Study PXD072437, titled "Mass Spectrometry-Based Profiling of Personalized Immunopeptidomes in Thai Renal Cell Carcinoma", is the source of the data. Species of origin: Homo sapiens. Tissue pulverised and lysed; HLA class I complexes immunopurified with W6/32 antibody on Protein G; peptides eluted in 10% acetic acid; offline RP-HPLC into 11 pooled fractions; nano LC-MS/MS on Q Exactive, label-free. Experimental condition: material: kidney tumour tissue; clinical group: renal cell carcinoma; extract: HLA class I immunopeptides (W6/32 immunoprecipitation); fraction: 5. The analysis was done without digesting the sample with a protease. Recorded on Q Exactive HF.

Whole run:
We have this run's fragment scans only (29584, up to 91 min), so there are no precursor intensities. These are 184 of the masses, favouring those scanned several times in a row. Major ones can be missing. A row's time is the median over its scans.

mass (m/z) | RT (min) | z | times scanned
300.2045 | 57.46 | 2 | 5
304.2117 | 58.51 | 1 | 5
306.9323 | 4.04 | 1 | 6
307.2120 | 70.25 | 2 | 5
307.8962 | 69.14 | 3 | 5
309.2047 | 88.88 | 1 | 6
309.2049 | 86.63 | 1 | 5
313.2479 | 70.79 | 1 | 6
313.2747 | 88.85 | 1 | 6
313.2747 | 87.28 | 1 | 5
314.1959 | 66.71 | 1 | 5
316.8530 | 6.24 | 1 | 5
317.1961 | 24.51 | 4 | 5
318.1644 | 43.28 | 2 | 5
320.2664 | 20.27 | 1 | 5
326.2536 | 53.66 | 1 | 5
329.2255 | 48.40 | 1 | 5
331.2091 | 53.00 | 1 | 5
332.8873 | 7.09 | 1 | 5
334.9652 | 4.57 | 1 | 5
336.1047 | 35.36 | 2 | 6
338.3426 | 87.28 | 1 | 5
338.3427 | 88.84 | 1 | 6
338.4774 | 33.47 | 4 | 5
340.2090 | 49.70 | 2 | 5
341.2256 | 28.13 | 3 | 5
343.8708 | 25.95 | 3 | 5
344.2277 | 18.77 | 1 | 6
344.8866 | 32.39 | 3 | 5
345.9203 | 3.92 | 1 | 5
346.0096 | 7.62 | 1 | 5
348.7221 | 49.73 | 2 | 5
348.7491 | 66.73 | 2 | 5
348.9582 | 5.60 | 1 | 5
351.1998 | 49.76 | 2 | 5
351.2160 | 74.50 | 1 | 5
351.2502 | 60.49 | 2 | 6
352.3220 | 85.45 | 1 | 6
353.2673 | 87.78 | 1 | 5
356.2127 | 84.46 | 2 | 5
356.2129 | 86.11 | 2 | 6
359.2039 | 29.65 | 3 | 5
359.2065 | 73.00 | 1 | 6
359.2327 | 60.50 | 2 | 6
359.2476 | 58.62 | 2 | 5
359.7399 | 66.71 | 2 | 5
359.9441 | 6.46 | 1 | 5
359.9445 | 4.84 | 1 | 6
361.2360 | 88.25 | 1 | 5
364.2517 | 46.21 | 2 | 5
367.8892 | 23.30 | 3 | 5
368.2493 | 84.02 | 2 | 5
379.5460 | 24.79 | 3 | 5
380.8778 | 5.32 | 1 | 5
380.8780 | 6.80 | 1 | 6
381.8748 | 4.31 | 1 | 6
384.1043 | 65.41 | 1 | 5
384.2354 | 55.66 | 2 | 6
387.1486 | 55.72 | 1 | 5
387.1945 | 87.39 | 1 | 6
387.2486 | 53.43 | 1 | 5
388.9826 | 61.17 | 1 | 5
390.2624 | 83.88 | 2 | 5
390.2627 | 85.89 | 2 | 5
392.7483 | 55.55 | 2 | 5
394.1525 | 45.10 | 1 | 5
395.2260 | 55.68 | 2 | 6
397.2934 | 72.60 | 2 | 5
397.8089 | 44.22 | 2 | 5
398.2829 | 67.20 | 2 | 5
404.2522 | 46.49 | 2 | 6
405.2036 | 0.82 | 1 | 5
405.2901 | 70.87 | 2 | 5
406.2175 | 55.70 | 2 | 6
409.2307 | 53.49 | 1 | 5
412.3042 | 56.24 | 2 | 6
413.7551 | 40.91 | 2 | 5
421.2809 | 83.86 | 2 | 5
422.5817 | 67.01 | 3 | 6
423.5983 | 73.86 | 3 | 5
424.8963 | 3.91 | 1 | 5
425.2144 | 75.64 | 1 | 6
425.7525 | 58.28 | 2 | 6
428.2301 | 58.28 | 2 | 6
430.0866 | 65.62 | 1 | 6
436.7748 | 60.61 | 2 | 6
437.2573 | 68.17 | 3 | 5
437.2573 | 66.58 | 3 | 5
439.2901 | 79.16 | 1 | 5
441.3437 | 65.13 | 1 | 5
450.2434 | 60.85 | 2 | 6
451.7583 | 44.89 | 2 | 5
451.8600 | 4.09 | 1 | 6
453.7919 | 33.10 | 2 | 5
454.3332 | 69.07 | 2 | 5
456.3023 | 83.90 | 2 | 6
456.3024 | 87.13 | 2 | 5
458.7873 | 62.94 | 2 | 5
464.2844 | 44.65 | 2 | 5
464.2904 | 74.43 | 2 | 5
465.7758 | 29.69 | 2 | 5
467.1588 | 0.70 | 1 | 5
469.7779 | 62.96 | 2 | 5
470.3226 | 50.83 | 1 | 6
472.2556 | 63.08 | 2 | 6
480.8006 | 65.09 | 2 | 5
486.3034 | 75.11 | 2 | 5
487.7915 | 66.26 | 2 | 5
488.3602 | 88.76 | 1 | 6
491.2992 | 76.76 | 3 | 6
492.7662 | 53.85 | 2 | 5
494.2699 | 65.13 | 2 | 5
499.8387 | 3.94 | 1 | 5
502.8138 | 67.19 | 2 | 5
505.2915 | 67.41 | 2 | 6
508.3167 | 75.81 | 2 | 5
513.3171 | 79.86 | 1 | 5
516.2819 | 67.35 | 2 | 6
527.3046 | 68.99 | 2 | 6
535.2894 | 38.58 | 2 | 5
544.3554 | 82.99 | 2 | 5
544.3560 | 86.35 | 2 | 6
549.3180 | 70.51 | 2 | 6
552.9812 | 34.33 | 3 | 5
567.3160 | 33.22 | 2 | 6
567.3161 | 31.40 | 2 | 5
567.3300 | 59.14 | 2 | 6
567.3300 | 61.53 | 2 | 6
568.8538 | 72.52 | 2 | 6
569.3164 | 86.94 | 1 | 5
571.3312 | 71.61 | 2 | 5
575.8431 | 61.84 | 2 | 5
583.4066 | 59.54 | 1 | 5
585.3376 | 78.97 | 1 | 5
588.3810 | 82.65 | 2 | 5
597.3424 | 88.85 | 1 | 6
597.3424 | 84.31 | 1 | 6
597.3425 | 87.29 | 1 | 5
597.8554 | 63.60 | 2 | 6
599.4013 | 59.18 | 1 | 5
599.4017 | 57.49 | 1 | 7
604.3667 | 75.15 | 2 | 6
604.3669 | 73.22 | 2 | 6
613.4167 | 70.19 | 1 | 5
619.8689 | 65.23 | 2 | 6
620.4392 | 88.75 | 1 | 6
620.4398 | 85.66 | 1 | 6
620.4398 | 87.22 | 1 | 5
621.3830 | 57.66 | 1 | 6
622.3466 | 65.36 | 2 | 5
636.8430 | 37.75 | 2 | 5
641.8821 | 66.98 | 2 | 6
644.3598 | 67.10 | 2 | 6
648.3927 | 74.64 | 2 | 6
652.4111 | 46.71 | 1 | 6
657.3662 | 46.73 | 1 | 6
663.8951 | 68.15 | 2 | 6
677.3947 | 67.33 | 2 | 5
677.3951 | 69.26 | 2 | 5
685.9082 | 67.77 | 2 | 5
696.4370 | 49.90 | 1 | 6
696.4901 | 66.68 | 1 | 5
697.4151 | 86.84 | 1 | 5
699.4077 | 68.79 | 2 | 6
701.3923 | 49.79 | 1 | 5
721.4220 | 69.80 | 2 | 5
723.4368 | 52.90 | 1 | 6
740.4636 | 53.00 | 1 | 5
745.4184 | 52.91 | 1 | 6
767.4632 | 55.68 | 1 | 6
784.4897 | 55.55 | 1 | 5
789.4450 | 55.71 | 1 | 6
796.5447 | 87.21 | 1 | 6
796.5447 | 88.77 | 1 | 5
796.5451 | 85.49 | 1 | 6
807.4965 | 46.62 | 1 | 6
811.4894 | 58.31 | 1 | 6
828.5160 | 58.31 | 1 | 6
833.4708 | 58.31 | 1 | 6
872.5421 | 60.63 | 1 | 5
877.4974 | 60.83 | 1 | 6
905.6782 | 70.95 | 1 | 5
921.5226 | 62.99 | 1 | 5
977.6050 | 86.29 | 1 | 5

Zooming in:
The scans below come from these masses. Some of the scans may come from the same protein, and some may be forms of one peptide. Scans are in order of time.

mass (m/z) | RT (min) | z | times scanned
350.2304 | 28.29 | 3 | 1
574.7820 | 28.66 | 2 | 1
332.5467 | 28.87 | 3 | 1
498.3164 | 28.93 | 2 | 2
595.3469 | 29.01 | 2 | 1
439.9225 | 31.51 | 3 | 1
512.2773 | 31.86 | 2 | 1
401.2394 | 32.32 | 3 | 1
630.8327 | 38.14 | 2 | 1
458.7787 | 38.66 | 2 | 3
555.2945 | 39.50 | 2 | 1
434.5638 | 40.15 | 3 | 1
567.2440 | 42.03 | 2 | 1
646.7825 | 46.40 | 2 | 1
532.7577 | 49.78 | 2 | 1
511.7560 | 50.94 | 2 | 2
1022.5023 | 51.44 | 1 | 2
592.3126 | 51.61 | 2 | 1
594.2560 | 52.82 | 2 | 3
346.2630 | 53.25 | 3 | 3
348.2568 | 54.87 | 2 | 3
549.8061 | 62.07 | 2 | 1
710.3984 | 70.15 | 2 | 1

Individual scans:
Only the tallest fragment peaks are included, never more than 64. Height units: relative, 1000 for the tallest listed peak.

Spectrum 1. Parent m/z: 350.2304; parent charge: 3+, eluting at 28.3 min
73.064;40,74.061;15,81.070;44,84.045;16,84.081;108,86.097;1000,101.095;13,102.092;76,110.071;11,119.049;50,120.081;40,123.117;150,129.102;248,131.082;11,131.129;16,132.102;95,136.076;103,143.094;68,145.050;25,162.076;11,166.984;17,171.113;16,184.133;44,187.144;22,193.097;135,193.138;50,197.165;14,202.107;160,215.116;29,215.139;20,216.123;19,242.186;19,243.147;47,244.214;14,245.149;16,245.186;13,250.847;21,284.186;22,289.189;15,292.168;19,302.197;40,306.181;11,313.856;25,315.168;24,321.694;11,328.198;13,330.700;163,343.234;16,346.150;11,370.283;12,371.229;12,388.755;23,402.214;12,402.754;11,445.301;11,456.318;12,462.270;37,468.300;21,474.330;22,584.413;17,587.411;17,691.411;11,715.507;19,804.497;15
Assigned peaks: 132.102 = y1 +I, 245.186 = y2 +L, 474.330 = y4 +KT, 587.411 = y5 +I, 715.507 = y6 +K, 468.300 = y8^2+ +GY, 171.113 = b2 +IG, 462.270 = b4 +YK, 804.497 = b7 +IKT, 402.754 = b7^2+, 456.318 = y4-18, 306.181 = a3, 187.144 = int(TL-28), 215.139 = int(TL), 242.186 = int(KI), 292.168 = int(YK), 343.234 = int(IKT), 370.283 = int(KIK), 74.061 = imm T, 84.081 = imm K-17, 86.097 = imm L/I, 136.076 = imm Y
Leading candidate: IGYKIKTLI
Match confidence: 99%
Protein: Interferon-induced GTP-binding protein Mx1 (MX1, P20591)

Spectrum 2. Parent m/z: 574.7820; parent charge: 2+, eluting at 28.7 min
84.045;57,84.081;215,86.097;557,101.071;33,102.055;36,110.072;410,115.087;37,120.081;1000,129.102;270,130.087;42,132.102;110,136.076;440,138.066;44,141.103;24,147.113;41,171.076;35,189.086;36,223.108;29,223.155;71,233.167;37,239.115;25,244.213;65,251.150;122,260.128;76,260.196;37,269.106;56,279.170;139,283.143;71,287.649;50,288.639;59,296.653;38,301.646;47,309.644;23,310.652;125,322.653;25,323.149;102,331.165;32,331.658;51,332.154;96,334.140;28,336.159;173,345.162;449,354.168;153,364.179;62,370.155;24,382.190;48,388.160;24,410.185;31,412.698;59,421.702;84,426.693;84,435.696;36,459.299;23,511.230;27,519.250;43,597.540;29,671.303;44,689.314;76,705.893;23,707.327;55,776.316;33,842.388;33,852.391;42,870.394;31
Assigned peaks: 132.102 = y1 +L, 279.170 = y2 +F, 251.150 = b2 +HL, 382.190 = b3 +M, 519.250 = b4 +H, 260.128 = b4^2+, 310.652 = b5^2+ +T, 707.327 = b6 +S, 354.168 = b6^2+, 870.394 = b7 +Y, 435.696 = b7^2+, 364.179 = b3-18, 301.646 = b5-18^2+, 689.314 = b6-18, 345.162 = b6-18^2+, 426.693 = b7-18^2+, 223.155 = a2, 171.076 = int(TS-18), 189.086 = int(TS), 239.115 = int(HT), 269.106 = int(MH), 370.155 = int(MHT), 86.097 = imm L/I, 110.072 = imm H, 120.081 = imm F, 136.076 = imm Y
Leading candidate: HLMHTSYFL
Match confidence: 99%
Protein: Transmembrane protein 248 (TMEM248, Q9NWD8)

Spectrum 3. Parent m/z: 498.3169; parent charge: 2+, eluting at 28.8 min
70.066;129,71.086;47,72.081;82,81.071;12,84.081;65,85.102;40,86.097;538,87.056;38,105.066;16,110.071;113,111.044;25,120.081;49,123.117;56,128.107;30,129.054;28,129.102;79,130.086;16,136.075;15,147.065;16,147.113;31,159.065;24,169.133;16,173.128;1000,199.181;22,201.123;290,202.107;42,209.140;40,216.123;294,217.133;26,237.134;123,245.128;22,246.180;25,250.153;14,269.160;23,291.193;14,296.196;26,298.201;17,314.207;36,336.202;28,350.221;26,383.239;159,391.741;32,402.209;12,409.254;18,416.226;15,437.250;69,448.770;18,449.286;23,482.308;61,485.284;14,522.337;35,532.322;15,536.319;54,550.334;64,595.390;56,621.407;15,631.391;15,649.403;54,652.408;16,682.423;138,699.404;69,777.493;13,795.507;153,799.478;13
Assigned peaks: 147.113 = y1 +K, 246.180 = y2 +V, 383.239 = y3 +H, 482.308 = y4 +V, 595.390 = y5 +I, 298.201 = y5^2+, 682.423 = y6 +S, 795.507 = y7 +L, 201.123 = b2 +SI, 314.207 = b3 +L, 129.102 = y1-18, 130.086 = y1-17, 777.493 = y7-18, 296.196 = b3-18, 173.128 = a2, 209.140 = int(VH-28), 237.134 = int(VH), 336.202 = int(VHV), 350.221 = int(IVH), 437.250 = int(SIVH), 449.286 = int(IVHV), 72.081 = imm V, 84.081 = imm K-17, 86.097 = imm L/I, 110.071 = imm H
Leading candidate: SILSIVHVK
Match confidence: 99%
Protein: C-Jun-amino-terminal kinase-interacting protein 4 (SPAG9, O60271)

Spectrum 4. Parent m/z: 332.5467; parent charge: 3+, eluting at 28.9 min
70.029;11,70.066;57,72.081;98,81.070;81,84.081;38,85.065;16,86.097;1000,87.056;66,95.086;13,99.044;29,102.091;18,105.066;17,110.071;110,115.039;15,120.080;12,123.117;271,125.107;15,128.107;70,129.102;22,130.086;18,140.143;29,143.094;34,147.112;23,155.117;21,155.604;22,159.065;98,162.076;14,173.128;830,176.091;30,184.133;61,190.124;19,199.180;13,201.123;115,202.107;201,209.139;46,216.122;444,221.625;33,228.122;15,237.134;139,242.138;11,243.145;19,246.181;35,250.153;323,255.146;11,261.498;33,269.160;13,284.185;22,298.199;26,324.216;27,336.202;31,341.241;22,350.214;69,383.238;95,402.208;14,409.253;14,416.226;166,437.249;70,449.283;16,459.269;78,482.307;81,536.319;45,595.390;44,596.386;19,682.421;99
Same neutral mass as scan 3, in a different charge state and at about the same time. The peaks in common include scan 3's b2, y1, y2, y3, y4, y5, y5^2+ and y6.
Assigned peaks: 147.112 = y1 +K, 246.181 = y2 +V, 383.238 = y3 +H, 482.307 = y4 +V, 595.390 = y5 +I, 298.199 = y5^2+, 682.421 = y6 +S, 201.123 = b2 +SI, 129.102 = y1-18, 130.086 = y1-17, 173.128 = a2, 209.139 = int(VH-28), 237.134 = int(VH), 336.202 = int(VHV), 437.249 = int(SIVH), 449.283 = int(IVHV), 72.081 = imm V, 84.081 = imm K-17, 86.097 = imm L/I, 110.071 = imm H
Leading candidate: SILSIVHVK
Match confidence: 99%
Protein: C-Jun-amino-terminal kinase-interacting protein 4 (SPAG9, O60271)

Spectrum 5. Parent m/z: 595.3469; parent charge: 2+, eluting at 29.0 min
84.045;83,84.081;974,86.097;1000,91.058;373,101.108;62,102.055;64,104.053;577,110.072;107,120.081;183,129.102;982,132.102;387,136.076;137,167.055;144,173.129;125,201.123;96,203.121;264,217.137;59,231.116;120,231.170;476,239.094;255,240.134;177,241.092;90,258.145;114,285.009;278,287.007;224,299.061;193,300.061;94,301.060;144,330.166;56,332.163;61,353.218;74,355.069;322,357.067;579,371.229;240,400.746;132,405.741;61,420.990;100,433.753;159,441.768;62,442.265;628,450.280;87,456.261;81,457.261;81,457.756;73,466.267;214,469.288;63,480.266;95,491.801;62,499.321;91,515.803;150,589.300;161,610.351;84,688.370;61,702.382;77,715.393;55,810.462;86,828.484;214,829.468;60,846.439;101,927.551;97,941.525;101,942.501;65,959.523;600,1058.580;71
Assigned peaks: 132.102 = y1 +L, 231.170 = y2 +V, 258.145 = b2 +KE, 371.229 = b3 +I, 499.321 = b4 +K, 715.393 = b6 +ES, 828.484 = b7 +L, 959.523 = b8 +M, 480.266 = b8^2+, 1058.580 = b9 +V, 240.134 = b2-18, 353.218 = b3-18, 610.351 = b5-18, 810.462 = b7-18, 405.741 = b7-18^2+, 941.525 = b8-18, 942.501 = b8-17, 101.108 = a1, 330.166 = int(ESL), 332.163 = int(SLM), 84.045 = imm E-18, 84.081 = imm K-17, 86.097 = imm L/I, 102.055 = imm E, 104.053 = imm M
Leading candidate: KEIKESLMVL
Match confidence: 99%
Protein: Nesprin-2 (SYNE2, Q8WXH0)

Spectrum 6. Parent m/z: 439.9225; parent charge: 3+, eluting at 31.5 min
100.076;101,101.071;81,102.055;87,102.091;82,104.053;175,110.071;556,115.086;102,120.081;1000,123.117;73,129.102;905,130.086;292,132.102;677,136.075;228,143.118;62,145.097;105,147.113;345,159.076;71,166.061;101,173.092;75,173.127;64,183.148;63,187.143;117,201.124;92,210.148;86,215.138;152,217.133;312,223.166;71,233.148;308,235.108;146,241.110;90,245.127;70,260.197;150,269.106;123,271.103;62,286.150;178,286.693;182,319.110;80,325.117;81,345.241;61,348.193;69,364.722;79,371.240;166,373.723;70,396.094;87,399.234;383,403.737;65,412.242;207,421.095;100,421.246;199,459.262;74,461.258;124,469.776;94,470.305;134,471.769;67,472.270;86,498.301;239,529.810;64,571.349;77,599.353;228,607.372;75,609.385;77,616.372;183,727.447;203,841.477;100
Assigned peaks: 132.102 = y1 +L, 233.148 = y2 +T, 286.150 = b2 +RE, 399.234 = b3 +L, 498.301 = b4 +V, 599.353 = b5 +T, 727.447 = b6 +K, 841.477 = b7 +N, 421.246 = b7^2+, 469.776 = b8^2+ +P, 215.138 = y2-18, 459.262 = y4-18, 412.242 = b7-18^2+, 461.258 = b8-17^2+, 371.240 = a3, 470.305 = a4, 102.055 = imm E, 120.081 = imm F
Leading candidate: RELVTKNPFTL
Match confidence: 99%
Protein: Zinc finger protein ZPR1 (ZPR1, O75312)

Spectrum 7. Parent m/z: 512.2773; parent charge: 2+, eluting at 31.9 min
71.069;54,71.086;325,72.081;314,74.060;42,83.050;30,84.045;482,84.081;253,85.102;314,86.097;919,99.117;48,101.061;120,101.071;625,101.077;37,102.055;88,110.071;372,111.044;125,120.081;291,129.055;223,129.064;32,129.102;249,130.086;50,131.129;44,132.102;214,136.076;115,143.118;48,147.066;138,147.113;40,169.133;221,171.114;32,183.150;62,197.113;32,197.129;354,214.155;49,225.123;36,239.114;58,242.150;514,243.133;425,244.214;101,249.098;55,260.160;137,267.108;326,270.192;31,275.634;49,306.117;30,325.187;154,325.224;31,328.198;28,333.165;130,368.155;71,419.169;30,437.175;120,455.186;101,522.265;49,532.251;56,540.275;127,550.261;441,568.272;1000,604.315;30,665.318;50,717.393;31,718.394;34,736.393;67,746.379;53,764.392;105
Assigned peaks: 132.102 = y1 +L, 260.160 = y2 +Q, 267.108 = b2 +HE, 368.155 = b3 +T, 455.186 = b4 +S, 568.272 = b5 +L, 665.318 = b6 +P, 333.165 = b6^2+, 764.392 = b7 +V, 242.150 = y2-18, 243.133 = y2-17, 249.098 = b2-18, 437.175 = b4-18, 550.261 = b5-18, 275.634 = b5-18^2+, 746.379 = b7-18, 239.114 = a2, 540.275 = a5, 736.393 = a7, 169.133 = int(PV-28), 197.129 = int(PV), 325.187 = int(PVQ), 72.081 = imm V, 74.060 = imm T, 84.045 = imm E-18, 86.097 = imm L/I, 101.071 = imm Q, 102.055 = imm E, 110.071 = imm H
Leading candidate: HETSLPVQL
Match confidence: 99%
Protein: Leucine-rich repeat serine/threonine-protein kinase 2 (LRRK2, Q5S007)

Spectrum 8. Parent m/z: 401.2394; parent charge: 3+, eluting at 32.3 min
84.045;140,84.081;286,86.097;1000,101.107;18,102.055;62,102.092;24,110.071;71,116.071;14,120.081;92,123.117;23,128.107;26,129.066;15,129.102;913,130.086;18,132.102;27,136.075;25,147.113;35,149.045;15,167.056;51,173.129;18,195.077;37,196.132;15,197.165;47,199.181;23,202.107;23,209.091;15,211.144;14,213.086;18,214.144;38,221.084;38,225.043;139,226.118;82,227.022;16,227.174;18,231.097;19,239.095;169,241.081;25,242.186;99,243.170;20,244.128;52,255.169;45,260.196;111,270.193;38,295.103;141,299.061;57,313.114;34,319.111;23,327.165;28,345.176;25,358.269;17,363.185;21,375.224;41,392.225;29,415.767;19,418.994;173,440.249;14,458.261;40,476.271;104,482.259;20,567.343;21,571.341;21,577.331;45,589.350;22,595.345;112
Assigned peaks: 132.102 = y1 +L, 260.196 = y2 +K, 375.224 = y3 +D, 476.271 = y4 +T, 589.350 = y5 +L, 415.767 = y7^2+ +KI, 242.186 = y2-18, 243.170 = y2-17, 458.261 = y4-18, 571.341 = y5-18, 241.081 = b2-18, 482.259 = b4-18, 595.345 = b5-18, 102.055 = a1, 231.097 = a2, 327.165 = int(TDK-18), 345.176 = int(TDK), 84.045 = imm E-18, 84.081 = imm K-17, 86.097 = imm L/I, 101.107 = imm K
Leading candidate: EEIKILTDKL
Match confidence: 99%
Protein: Tropomyosin alpha-3 chain (TPM3, P06753)

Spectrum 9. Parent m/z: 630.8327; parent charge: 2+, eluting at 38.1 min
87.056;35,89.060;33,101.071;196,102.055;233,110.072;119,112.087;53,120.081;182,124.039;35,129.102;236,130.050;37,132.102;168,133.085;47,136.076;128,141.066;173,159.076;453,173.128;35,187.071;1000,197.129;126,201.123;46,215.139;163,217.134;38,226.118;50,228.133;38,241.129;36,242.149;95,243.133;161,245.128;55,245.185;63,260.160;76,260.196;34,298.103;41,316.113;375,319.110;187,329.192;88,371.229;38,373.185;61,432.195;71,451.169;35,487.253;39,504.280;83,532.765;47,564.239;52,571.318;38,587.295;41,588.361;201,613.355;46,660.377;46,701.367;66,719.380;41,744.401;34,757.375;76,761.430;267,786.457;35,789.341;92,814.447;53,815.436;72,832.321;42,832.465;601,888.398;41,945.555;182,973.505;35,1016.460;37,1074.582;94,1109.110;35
Assigned peaks: 132.102 = y1 +L, 260.160 = y2 +Q, 504.280 = y4 +PF, 660.377 = y5 +R, 761.430 = y6 +T, 832.465 = y7 +A, 945.555 = y8 +I, 1074.582 = y9 +E, 187.071 = b2 +GE, 316.113 = b3 +E, 757.375 = b7, 242.149 = y2-18, 243.133 = y2-17, 487.253 = y4-17, 744.401 = y6-17, 814.447 = y7-18, 815.436 = y7-17, 298.103 = b3-18, 159.076 = a2, 217.134 = int(PF-28), 245.128 = int(PF), 329.192 = int(ATR), 373.185 = int(PFQ), 101.071 = imm Q, 102.055 = imm E, 112.087 = imm R-17, 120.081 = imm F
Leading candidate: GEEIATRPFQL
Match confidence: 99%
Protein: Alcohol dehydrogenase class-3 (ADH5, P11766)

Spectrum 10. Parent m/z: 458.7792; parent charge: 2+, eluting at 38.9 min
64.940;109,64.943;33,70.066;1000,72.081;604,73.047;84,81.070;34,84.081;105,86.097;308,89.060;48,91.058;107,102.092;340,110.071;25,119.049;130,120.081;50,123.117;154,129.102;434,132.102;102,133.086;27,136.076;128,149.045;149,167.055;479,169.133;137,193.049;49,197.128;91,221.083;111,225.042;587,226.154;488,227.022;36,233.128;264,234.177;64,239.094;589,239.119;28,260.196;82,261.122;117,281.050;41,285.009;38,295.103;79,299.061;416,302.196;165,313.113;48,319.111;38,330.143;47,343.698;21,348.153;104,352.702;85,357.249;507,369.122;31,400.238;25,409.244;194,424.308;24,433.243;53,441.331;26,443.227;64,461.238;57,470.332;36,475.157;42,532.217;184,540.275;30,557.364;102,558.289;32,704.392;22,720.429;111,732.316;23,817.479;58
Assigned peaks: 132.102 = y1 +L, 260.196 = y2 +K, 357.249 = y3 +P, 470.332 = y4 +L, 557.364 = y5 +S, 720.429 = y6 +Y, 817.479 = y7 +P, 409.244 = y7^2+, 197.128 = b2 +VP, 400.238 = y7-18^2+, 169.133 = a2, 330.143 = int(PYS-18), 348.153 = int(PYS), 461.238 = int(PYSL), 558.289 = int(PYSLP), 70.066 = imm P, 72.081 = imm V, 84.081 = imm K-17, 86.097 = imm L/I, 136.076 = imm Y
Leading candidate: VPYSLPKL
Match confidence: 99%
Protein: Thyrotropin-releasing hormone-degrading ectoenzyme (TRHDE, Q9UKU6)

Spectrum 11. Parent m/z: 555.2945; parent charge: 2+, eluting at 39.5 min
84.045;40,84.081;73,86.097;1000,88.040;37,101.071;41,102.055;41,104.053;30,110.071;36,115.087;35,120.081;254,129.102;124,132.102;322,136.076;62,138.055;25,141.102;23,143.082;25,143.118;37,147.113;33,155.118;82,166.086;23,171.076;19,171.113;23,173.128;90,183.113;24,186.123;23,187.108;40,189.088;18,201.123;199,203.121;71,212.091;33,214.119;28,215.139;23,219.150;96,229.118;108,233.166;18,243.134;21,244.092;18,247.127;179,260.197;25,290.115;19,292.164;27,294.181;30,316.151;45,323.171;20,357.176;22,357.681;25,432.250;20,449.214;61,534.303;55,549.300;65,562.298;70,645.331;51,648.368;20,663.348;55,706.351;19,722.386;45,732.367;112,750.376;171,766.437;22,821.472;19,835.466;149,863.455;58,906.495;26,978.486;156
Assigned peaks: 132.102 = y1 +L, 247.127 = y2 +D, 449.214 = b3 +REY, 562.298 = b4 +I, 663.348 = b5 +T, 750.376 = b6 +S, 863.455 = b7 +L, 978.486 = b8 +D, 229.118 = y2-18, 645.331 = b5-18, 323.171 = b5-18^2+, 732.367 = b6-18, 534.303 = a4, 722.386 = a6, 835.466 = a7, 171.076 = int(TS-18), 173.128 = int(SL-28), 183.113 = int(SL-18), 189.088 = int(TS), 201.123 = int(SL), 215.139 = int(IT), 316.151 = int(SLD), 84.045 = imm E-18, 86.097 = imm L/I, 88.040 = imm D, 102.055 = imm E, 136.076 = imm Y
Leading candidate: REYITSLDL
Match confidence: 99%
Protein: Leucine-rich repeat serine/threonine-protein kinase 2 (LRRK2, Q5S007)

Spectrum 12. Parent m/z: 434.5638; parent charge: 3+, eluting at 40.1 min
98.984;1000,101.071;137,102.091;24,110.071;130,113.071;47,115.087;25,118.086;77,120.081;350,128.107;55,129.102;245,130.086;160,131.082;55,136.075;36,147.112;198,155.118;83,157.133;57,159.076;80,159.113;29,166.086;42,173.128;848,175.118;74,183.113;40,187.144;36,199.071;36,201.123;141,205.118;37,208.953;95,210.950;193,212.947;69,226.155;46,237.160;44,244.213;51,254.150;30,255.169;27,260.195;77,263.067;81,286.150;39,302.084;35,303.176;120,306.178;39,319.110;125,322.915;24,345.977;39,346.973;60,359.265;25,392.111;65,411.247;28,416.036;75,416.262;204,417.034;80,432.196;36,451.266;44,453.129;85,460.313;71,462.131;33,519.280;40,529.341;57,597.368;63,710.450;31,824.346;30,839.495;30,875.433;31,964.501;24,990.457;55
Assigned peaks: 147.112 = y1 +K, 260.195 = y2 +L, 359.265 = y3 +V, 460.313 = y4 +T, 597.368 = y5 +H, 710.450 = y6 +I, 839.495 = y7 +E, 201.123 = b2 +TV, 129.102 = y1-18, 130.086 = y1-17, 411.247 = y7-18^2+, 183.113 = b2-18, 824.346 = b7-18, 173.128 = a2, 392.111 = int(M(+15.99)DE), 451.266 = int(IHTV), 110.071 = imm H
Leading candidate: TVM(+15.99)DEIHTVLK
Match confidence: 99%
Protein: Cell division cycle and apoptosis regulator protein 1 (CCAR1, Q8IX12)

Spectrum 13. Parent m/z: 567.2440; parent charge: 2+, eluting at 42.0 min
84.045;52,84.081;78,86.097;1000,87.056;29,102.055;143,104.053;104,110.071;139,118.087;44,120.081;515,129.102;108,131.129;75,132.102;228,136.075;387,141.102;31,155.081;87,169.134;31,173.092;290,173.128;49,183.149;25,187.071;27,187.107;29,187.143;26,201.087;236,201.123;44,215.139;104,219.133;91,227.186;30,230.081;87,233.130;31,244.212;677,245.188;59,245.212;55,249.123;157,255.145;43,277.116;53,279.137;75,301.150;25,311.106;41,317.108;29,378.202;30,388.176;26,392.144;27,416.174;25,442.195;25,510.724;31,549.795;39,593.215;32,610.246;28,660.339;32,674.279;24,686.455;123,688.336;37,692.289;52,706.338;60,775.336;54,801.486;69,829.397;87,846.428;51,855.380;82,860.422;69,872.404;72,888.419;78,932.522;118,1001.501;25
Assigned peaks: 132.102 = y1 +L, 279.137 = y2 +M(+15.99), 442.195 = y3 +Y, 277.116 = b2 +FE, 392.144 = b3 +D, 593.215 = b5 +SN, 692.289 = b6 +V, 215.139 = y2-64, 378.202 = y3-64, 674.279 = b6-18, 249.123 = a2, 301.150 = int(SNV), 311.106 = int(YM(+15.99)), 317.108 = int(DSN), 416.174 = int(DSNV), 84.045 = imm E-18, 86.097 = imm L/I, 87.056 = imm N, 102.055 = imm E, 104.053 = imm M, 120.081 = imm F, 136.075 = imm Y
Leading candidate: FEDSNVYM(+15.99)L
Match confidence: 99%
Protein: N-lysine methyltransferase SMYD2 (SMYD2, Q9NRG4)

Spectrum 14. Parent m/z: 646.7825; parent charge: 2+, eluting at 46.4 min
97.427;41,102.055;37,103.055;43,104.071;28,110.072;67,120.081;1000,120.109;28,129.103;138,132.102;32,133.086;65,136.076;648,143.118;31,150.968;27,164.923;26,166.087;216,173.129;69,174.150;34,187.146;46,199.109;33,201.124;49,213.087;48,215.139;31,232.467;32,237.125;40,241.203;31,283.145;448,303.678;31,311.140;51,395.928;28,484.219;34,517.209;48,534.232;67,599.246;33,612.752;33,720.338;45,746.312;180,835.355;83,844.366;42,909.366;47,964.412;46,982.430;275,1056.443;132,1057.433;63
Assigned peaks: 166.087 = y1 +F, 237.125 = y2 +A, 720.338 = y6, 835.355 = y7 +D, 982.430 = y8 +F, 311.140 = b2 +FY, 844.366 = b6, 1056.443 = b8 +PD, 964.412 = y8-18, 283.145 = a2, 213.087 = int(DP), 484.219 = int(DRDP), 534.232 = int(FDRD), 120.081 = imm F, 136.076 = imm Y
Leading candidate: FYFDRDPDAF
Match confidence: 99%
Protein: Voltage-gated potassium channel regulatory subunit KCNF1 (KCNF1, Q9H3M0)

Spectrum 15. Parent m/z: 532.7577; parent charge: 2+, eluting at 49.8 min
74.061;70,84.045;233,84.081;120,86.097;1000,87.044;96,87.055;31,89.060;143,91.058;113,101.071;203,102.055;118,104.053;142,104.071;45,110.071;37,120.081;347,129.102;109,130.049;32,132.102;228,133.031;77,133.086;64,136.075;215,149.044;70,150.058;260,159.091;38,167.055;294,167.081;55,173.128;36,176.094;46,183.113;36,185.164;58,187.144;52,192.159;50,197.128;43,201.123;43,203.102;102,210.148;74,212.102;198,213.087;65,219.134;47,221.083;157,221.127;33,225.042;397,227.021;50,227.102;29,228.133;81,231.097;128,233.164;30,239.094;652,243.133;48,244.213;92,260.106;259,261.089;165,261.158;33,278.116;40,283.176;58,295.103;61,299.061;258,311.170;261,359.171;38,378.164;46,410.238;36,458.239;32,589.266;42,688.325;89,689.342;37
Assigned peaks: 150.058 = y1 +M, 278.116 = y2 +Q, 231.097 = b2 +TE, 378.164 = b3 +F, 589.266 = b5 +PN, 688.325 = b6 +V, 260.106 = y2-18, 261.089 = y2-17, 359.171 = y3-18, 458.239 = y4-18, 213.087 = b2-18, 74.061 = a1, 203.102 = a2, 84.045 = imm E-18, 87.055 = imm N, 101.071 = imm Q, 102.055 = imm E, 104.053 = imm M, 120.081 = imm F
Leading candidate: TEFPNVVQM
Match confidence: 99%
Protein: Rap1 GTPase-activating protein 1 (RAP1GAP, P47736)

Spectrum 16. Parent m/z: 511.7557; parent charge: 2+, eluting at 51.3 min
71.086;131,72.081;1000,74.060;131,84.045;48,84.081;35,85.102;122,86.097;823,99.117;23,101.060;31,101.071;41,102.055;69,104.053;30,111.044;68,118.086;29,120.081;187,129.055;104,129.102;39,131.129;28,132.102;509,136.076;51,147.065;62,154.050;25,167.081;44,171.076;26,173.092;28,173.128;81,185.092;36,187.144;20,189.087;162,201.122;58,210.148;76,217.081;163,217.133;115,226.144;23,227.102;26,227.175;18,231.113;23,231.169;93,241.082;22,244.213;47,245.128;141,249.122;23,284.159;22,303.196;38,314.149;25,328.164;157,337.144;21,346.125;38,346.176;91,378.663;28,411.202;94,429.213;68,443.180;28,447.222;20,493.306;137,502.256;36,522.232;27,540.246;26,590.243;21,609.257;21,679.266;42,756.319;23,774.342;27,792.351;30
Assigned peaks: 132.102 = y1 +L, 231.169 = y2 +V, 217.081 = b2 +SE, 346.125 = b3 +E, 443.180 = b4 +P, 590.243 = b5 +F, 792.351 = b7 +TT, 774.342 = b7-18, 189.087 = a2, 173.128 = int(TV-28), 201.122 = int(TV), 217.133 = int(PF-28), 227.102 = int(EP), 231.113 = int(FT-18), 245.128 = int(PF), 249.122 = int(FT), 328.164 = int(PFT-18), 346.176 = int(PFT), 447.222 = int(PFTT), 72.081 = imm V, 74.060 = imm T, 84.045 = imm E-18, 86.097 = imm L/I, 102.055 = imm E, 120.081 = imm F
Leading candidate: SEEPFTTVL
Match confidence: 98%
Protein: Death domain-associated protein 6 (DAXX, Q9UER7)

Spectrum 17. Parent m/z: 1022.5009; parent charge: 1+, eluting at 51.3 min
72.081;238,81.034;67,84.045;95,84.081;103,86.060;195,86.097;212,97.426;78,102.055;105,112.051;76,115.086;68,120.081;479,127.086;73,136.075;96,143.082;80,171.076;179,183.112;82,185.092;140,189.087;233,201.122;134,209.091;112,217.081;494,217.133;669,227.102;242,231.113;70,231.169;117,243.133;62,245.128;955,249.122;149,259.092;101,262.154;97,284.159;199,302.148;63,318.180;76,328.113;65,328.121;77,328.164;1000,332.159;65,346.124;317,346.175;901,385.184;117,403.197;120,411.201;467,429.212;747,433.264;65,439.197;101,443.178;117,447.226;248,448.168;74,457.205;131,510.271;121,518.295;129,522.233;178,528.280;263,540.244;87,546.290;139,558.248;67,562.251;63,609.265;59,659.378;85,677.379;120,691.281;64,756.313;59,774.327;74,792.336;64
Same neutral mass as scan 16, in a different charge state and at about the same time. The peaks in common include that scan's b2, b3, b4, b7 and y2.
Assigned peaks: 231.169 = y2 +VL, 433.264 = y4 +TT, 677.379 = y6 +PF, 217.081 = b2 +SE, 346.124 = b3 +E, 443.178 = b4 +P, 691.281 = b6 +FT, 792.336 = b7 +T, 659.378 = y6-18, 774.327 = b7-18, 189.087 = a2, 328.164 = int(PFT-18), 346.175 = int(PFT), 447.226 = int(PFTT), 546.290 = int(PFTTV), 72.081 = imm V, 84.045 = imm E-18, 86.097 = imm L/I, 102.055 = imm E, 120.081 = imm F
Leading candidate: SEEPFTTVL
Match confidence: 99%
Protein: Death domain-associated protein 6 (DAXX, Q9UER7)

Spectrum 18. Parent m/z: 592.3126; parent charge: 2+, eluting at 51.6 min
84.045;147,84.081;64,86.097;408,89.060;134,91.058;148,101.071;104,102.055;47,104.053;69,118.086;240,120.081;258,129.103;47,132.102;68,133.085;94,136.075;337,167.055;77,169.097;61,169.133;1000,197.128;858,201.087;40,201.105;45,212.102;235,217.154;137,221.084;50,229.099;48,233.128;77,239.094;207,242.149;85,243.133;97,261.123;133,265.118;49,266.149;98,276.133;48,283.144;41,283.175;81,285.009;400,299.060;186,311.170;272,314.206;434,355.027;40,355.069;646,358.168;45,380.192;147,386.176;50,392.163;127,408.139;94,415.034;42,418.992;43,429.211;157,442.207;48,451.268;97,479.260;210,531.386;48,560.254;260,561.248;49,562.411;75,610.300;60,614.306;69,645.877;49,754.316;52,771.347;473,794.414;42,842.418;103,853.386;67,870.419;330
Assigned peaks: 118.086 = y1 +V, 217.154 = y2 +V, 314.206 = y3 +P, 229.099 = b2 +MP, 392.163 = b3 +Y, 560.254 = b5 +PA, 771.347 = b7 +PN, 870.419 = b8 +V, 754.316 = b7-17, 853.386 = b8-17, 201.105 = a2, 842.418 = a8, 266.149 = int(PAP), 311.170 = int(PNV), 380.192 = int(PAPN), 429.211 = int(PYPA), 479.260 = int(PAPNV), 104.053 = imm M, 136.075 = imm Y
Leading candidate: MPYPAPNVPVV
Match confidence: 99%
Protein: Protein numb homolog (NUMB, P49757)

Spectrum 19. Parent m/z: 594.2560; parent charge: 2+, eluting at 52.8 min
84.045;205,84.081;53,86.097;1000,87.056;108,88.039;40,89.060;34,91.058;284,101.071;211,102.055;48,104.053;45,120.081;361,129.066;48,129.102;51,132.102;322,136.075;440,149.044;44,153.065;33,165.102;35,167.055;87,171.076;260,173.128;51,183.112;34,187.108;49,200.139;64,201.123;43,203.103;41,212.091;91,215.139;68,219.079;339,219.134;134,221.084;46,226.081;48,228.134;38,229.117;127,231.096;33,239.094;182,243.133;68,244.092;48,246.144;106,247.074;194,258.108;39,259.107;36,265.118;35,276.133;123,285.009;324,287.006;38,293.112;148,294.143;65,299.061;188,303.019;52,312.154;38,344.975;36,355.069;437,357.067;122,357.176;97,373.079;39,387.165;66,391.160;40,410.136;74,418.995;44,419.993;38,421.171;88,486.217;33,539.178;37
Assigned peaks: 132.102 = y1 +I, 246.144 = y2 +N, 247.074 = b2 +DM, 410.136 = b3 +Y, 539.178 = b4 +E, 228.134 = y2-18, 229.117 = y2-17, 357.176 = y3-17, 88.039 = a1, 219.079 = a2, 258.108 = int(EQ), 265.118 = int(YE-28), 276.133 = int(QF), 293.112 = int(YE), 421.171 = int(YEQ), 84.045 = imm E-18, 86.097 = imm L/I, 87.056 = imm N, 101.071 = imm Q, 102.055 = imm E, 104.053 = imm M, 120.081 = imm F, 136.075 = imm Y
Leading candidate: DMYEQFQNI
Match confidence: 95%
Protein: Signal recognition particle subunit SRP54 (SRP54, P61011)

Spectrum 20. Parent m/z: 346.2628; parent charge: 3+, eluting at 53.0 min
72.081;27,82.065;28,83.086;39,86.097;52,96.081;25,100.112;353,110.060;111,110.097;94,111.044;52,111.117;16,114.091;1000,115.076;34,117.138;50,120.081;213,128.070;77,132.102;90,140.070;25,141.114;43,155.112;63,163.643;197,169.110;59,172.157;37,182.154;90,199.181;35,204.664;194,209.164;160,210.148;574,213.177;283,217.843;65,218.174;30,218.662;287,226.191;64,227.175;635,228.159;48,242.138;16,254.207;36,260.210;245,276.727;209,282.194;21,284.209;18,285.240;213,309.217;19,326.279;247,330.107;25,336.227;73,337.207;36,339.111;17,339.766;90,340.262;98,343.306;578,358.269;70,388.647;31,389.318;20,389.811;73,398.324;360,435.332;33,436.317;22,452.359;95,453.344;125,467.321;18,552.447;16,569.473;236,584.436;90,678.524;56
Assigned peaks: 132.102 = y1 +L, 358.269 = y3 +LL, 584.436 = y5 +LL, 227.175 = b2 +LL, 340.262 = b3 +L, 453.344 = b4 +L, 114.091 = y1-18, 209.164 = b2-18, 435.332 = b4-18, 199.181 = a2, 86.097 = imm L/I
Leading candidate: LLLLLLLLL
Match confidence: 40%
Also possible: IILLLLLII (confidence 15%); LLILLLLLI (confidence 5%)
Protein: Nesprin-2 (SYNE2, Q8WXH0) (or a close relative), if the peptide is right

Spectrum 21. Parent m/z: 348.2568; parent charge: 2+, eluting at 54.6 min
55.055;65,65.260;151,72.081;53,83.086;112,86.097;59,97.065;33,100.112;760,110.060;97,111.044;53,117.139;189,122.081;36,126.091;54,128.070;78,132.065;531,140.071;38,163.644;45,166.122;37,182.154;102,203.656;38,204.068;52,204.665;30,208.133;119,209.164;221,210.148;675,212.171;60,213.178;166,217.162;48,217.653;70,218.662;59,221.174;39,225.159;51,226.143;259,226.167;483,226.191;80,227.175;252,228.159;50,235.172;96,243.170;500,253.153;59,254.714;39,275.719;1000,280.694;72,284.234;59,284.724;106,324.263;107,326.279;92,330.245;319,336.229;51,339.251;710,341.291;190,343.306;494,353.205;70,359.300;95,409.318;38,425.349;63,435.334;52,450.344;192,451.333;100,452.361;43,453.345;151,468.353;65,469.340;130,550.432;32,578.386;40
Assigned peaks: no ion series assigned
Leading candidate: unassigned

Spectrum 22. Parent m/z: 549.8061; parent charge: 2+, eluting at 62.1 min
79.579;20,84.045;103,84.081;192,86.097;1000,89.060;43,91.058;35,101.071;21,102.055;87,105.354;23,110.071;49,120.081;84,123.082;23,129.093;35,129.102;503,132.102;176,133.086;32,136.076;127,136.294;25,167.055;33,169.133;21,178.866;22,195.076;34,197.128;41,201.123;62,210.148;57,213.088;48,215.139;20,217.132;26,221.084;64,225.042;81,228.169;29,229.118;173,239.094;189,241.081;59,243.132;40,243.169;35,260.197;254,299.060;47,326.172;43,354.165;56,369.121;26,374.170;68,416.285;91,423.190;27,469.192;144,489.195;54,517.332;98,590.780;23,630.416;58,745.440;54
Assigned peaks: 132.102 = y1 +L, 260.197 = y2 +K, 416.285 = y4 +GV, 517.332 = y5 +T, 630.416 = y6 +L, 745.440 = y7 +D, 241.081 = b2 +(-17.03)-QE, 354.165 = b3 +I, 469.192 = b4 +D, 243.169 = y2-17, 84.045 = a1, 213.088 = a2, 326.172 = a3, 197.128 = int(LT-18), 201.123 = int(ID-28), 215.139 = int(LT), 228.169 = int(VK), 229.118 = int(ID), 243.132 = int(EI), 84.081 = imm K-17, 86.097 = imm L/I, 101.071 = imm Q, 102.055 = imm E
Leading candidate: (-17.03)-QEIDLTGVKL
Match confidence: 99%
Protein: Isochorismatase domain-containing protein 1 (ISOC1, Q96CN7)

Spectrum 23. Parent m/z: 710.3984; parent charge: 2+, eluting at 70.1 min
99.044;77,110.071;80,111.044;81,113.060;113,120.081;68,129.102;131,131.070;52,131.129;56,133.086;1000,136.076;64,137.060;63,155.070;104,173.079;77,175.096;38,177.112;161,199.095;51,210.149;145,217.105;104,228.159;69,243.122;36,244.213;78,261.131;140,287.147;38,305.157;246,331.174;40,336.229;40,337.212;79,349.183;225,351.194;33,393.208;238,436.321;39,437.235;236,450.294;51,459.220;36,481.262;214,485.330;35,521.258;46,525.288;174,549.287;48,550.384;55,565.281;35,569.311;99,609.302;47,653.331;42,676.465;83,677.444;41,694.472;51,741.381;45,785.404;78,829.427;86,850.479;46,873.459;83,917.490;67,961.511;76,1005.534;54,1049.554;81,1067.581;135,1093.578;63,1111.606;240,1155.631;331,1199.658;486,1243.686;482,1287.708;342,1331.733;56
Assigned peaks: no ion series assigned
Leading candidate: no reliable match

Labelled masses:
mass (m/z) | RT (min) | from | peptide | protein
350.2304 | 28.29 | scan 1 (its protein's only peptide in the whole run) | IGYKIKTLI | MX1 (rests on one peptide)
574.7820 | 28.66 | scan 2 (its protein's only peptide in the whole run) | HLMHTSYFL | TMEM248 (rests on one peptide)
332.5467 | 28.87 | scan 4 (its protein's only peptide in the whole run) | SILSIVHVK | SPAG9 (rests on one peptide)
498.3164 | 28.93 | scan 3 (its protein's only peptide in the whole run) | SILSIVHVK | SPAG9 (rests on one peptide)
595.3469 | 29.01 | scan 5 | KEIKESLMVL | SYNE2
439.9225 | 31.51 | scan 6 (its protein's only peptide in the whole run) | RELVTKNPFTL | ZPR1 (rests on one peptide)
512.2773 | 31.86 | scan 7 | HETSLPVQL | LRRK2
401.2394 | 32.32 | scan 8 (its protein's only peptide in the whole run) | EEIKILTDKL | TPM3 (rests on one peptide)
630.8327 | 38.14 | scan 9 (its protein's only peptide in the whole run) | GEEIATRPFQL | ADH5 (rests on one peptide)
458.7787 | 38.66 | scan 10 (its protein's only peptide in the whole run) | VPYSLPKL | TRHDE (rests on one peptide)
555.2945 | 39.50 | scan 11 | REYITSLDL | LRRK2
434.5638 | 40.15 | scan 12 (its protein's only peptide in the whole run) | TVM(+15.99)DEIHTVLK | CCAR1 (rests on one peptide)
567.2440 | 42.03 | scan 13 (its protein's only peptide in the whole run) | FEDSNVYM(+15.99)L | SMYD2 (rests on one peptide)
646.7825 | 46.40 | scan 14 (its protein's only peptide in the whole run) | FYFDRDPDAF | KCNF1 (rests on one peptide)
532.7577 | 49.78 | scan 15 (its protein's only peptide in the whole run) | TEFPNVVQM | RAP1GAP (rests on one peptide)
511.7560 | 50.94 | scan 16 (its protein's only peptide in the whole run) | SEEPFTTVL | DAXX (rests on one peptide)
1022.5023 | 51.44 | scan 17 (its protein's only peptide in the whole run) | SEEPFTTVL | DAXX (rests on one peptide)
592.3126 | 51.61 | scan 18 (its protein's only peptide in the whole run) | MPYPAPNVPVV | NUMB (rests on one peptide)
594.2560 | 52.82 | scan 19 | DMYEQFQNI | SRP54
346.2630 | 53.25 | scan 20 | LLLLLLLLL (only a guess) | SYNE2 (or a close relative), if the peptide is right
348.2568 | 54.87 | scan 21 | unknown | -
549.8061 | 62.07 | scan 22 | (-17.03)-QEIDLTGVKL | ISOC1
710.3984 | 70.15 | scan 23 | unknown | -

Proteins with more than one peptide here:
- Scans 7 and 11: 2 peptides of Leucine-rich repeat serine/threonine-protein kinase 2 (LRRK2, Q5S007). These scans cover residues 494-502 and 981-989 of its 2527 residues.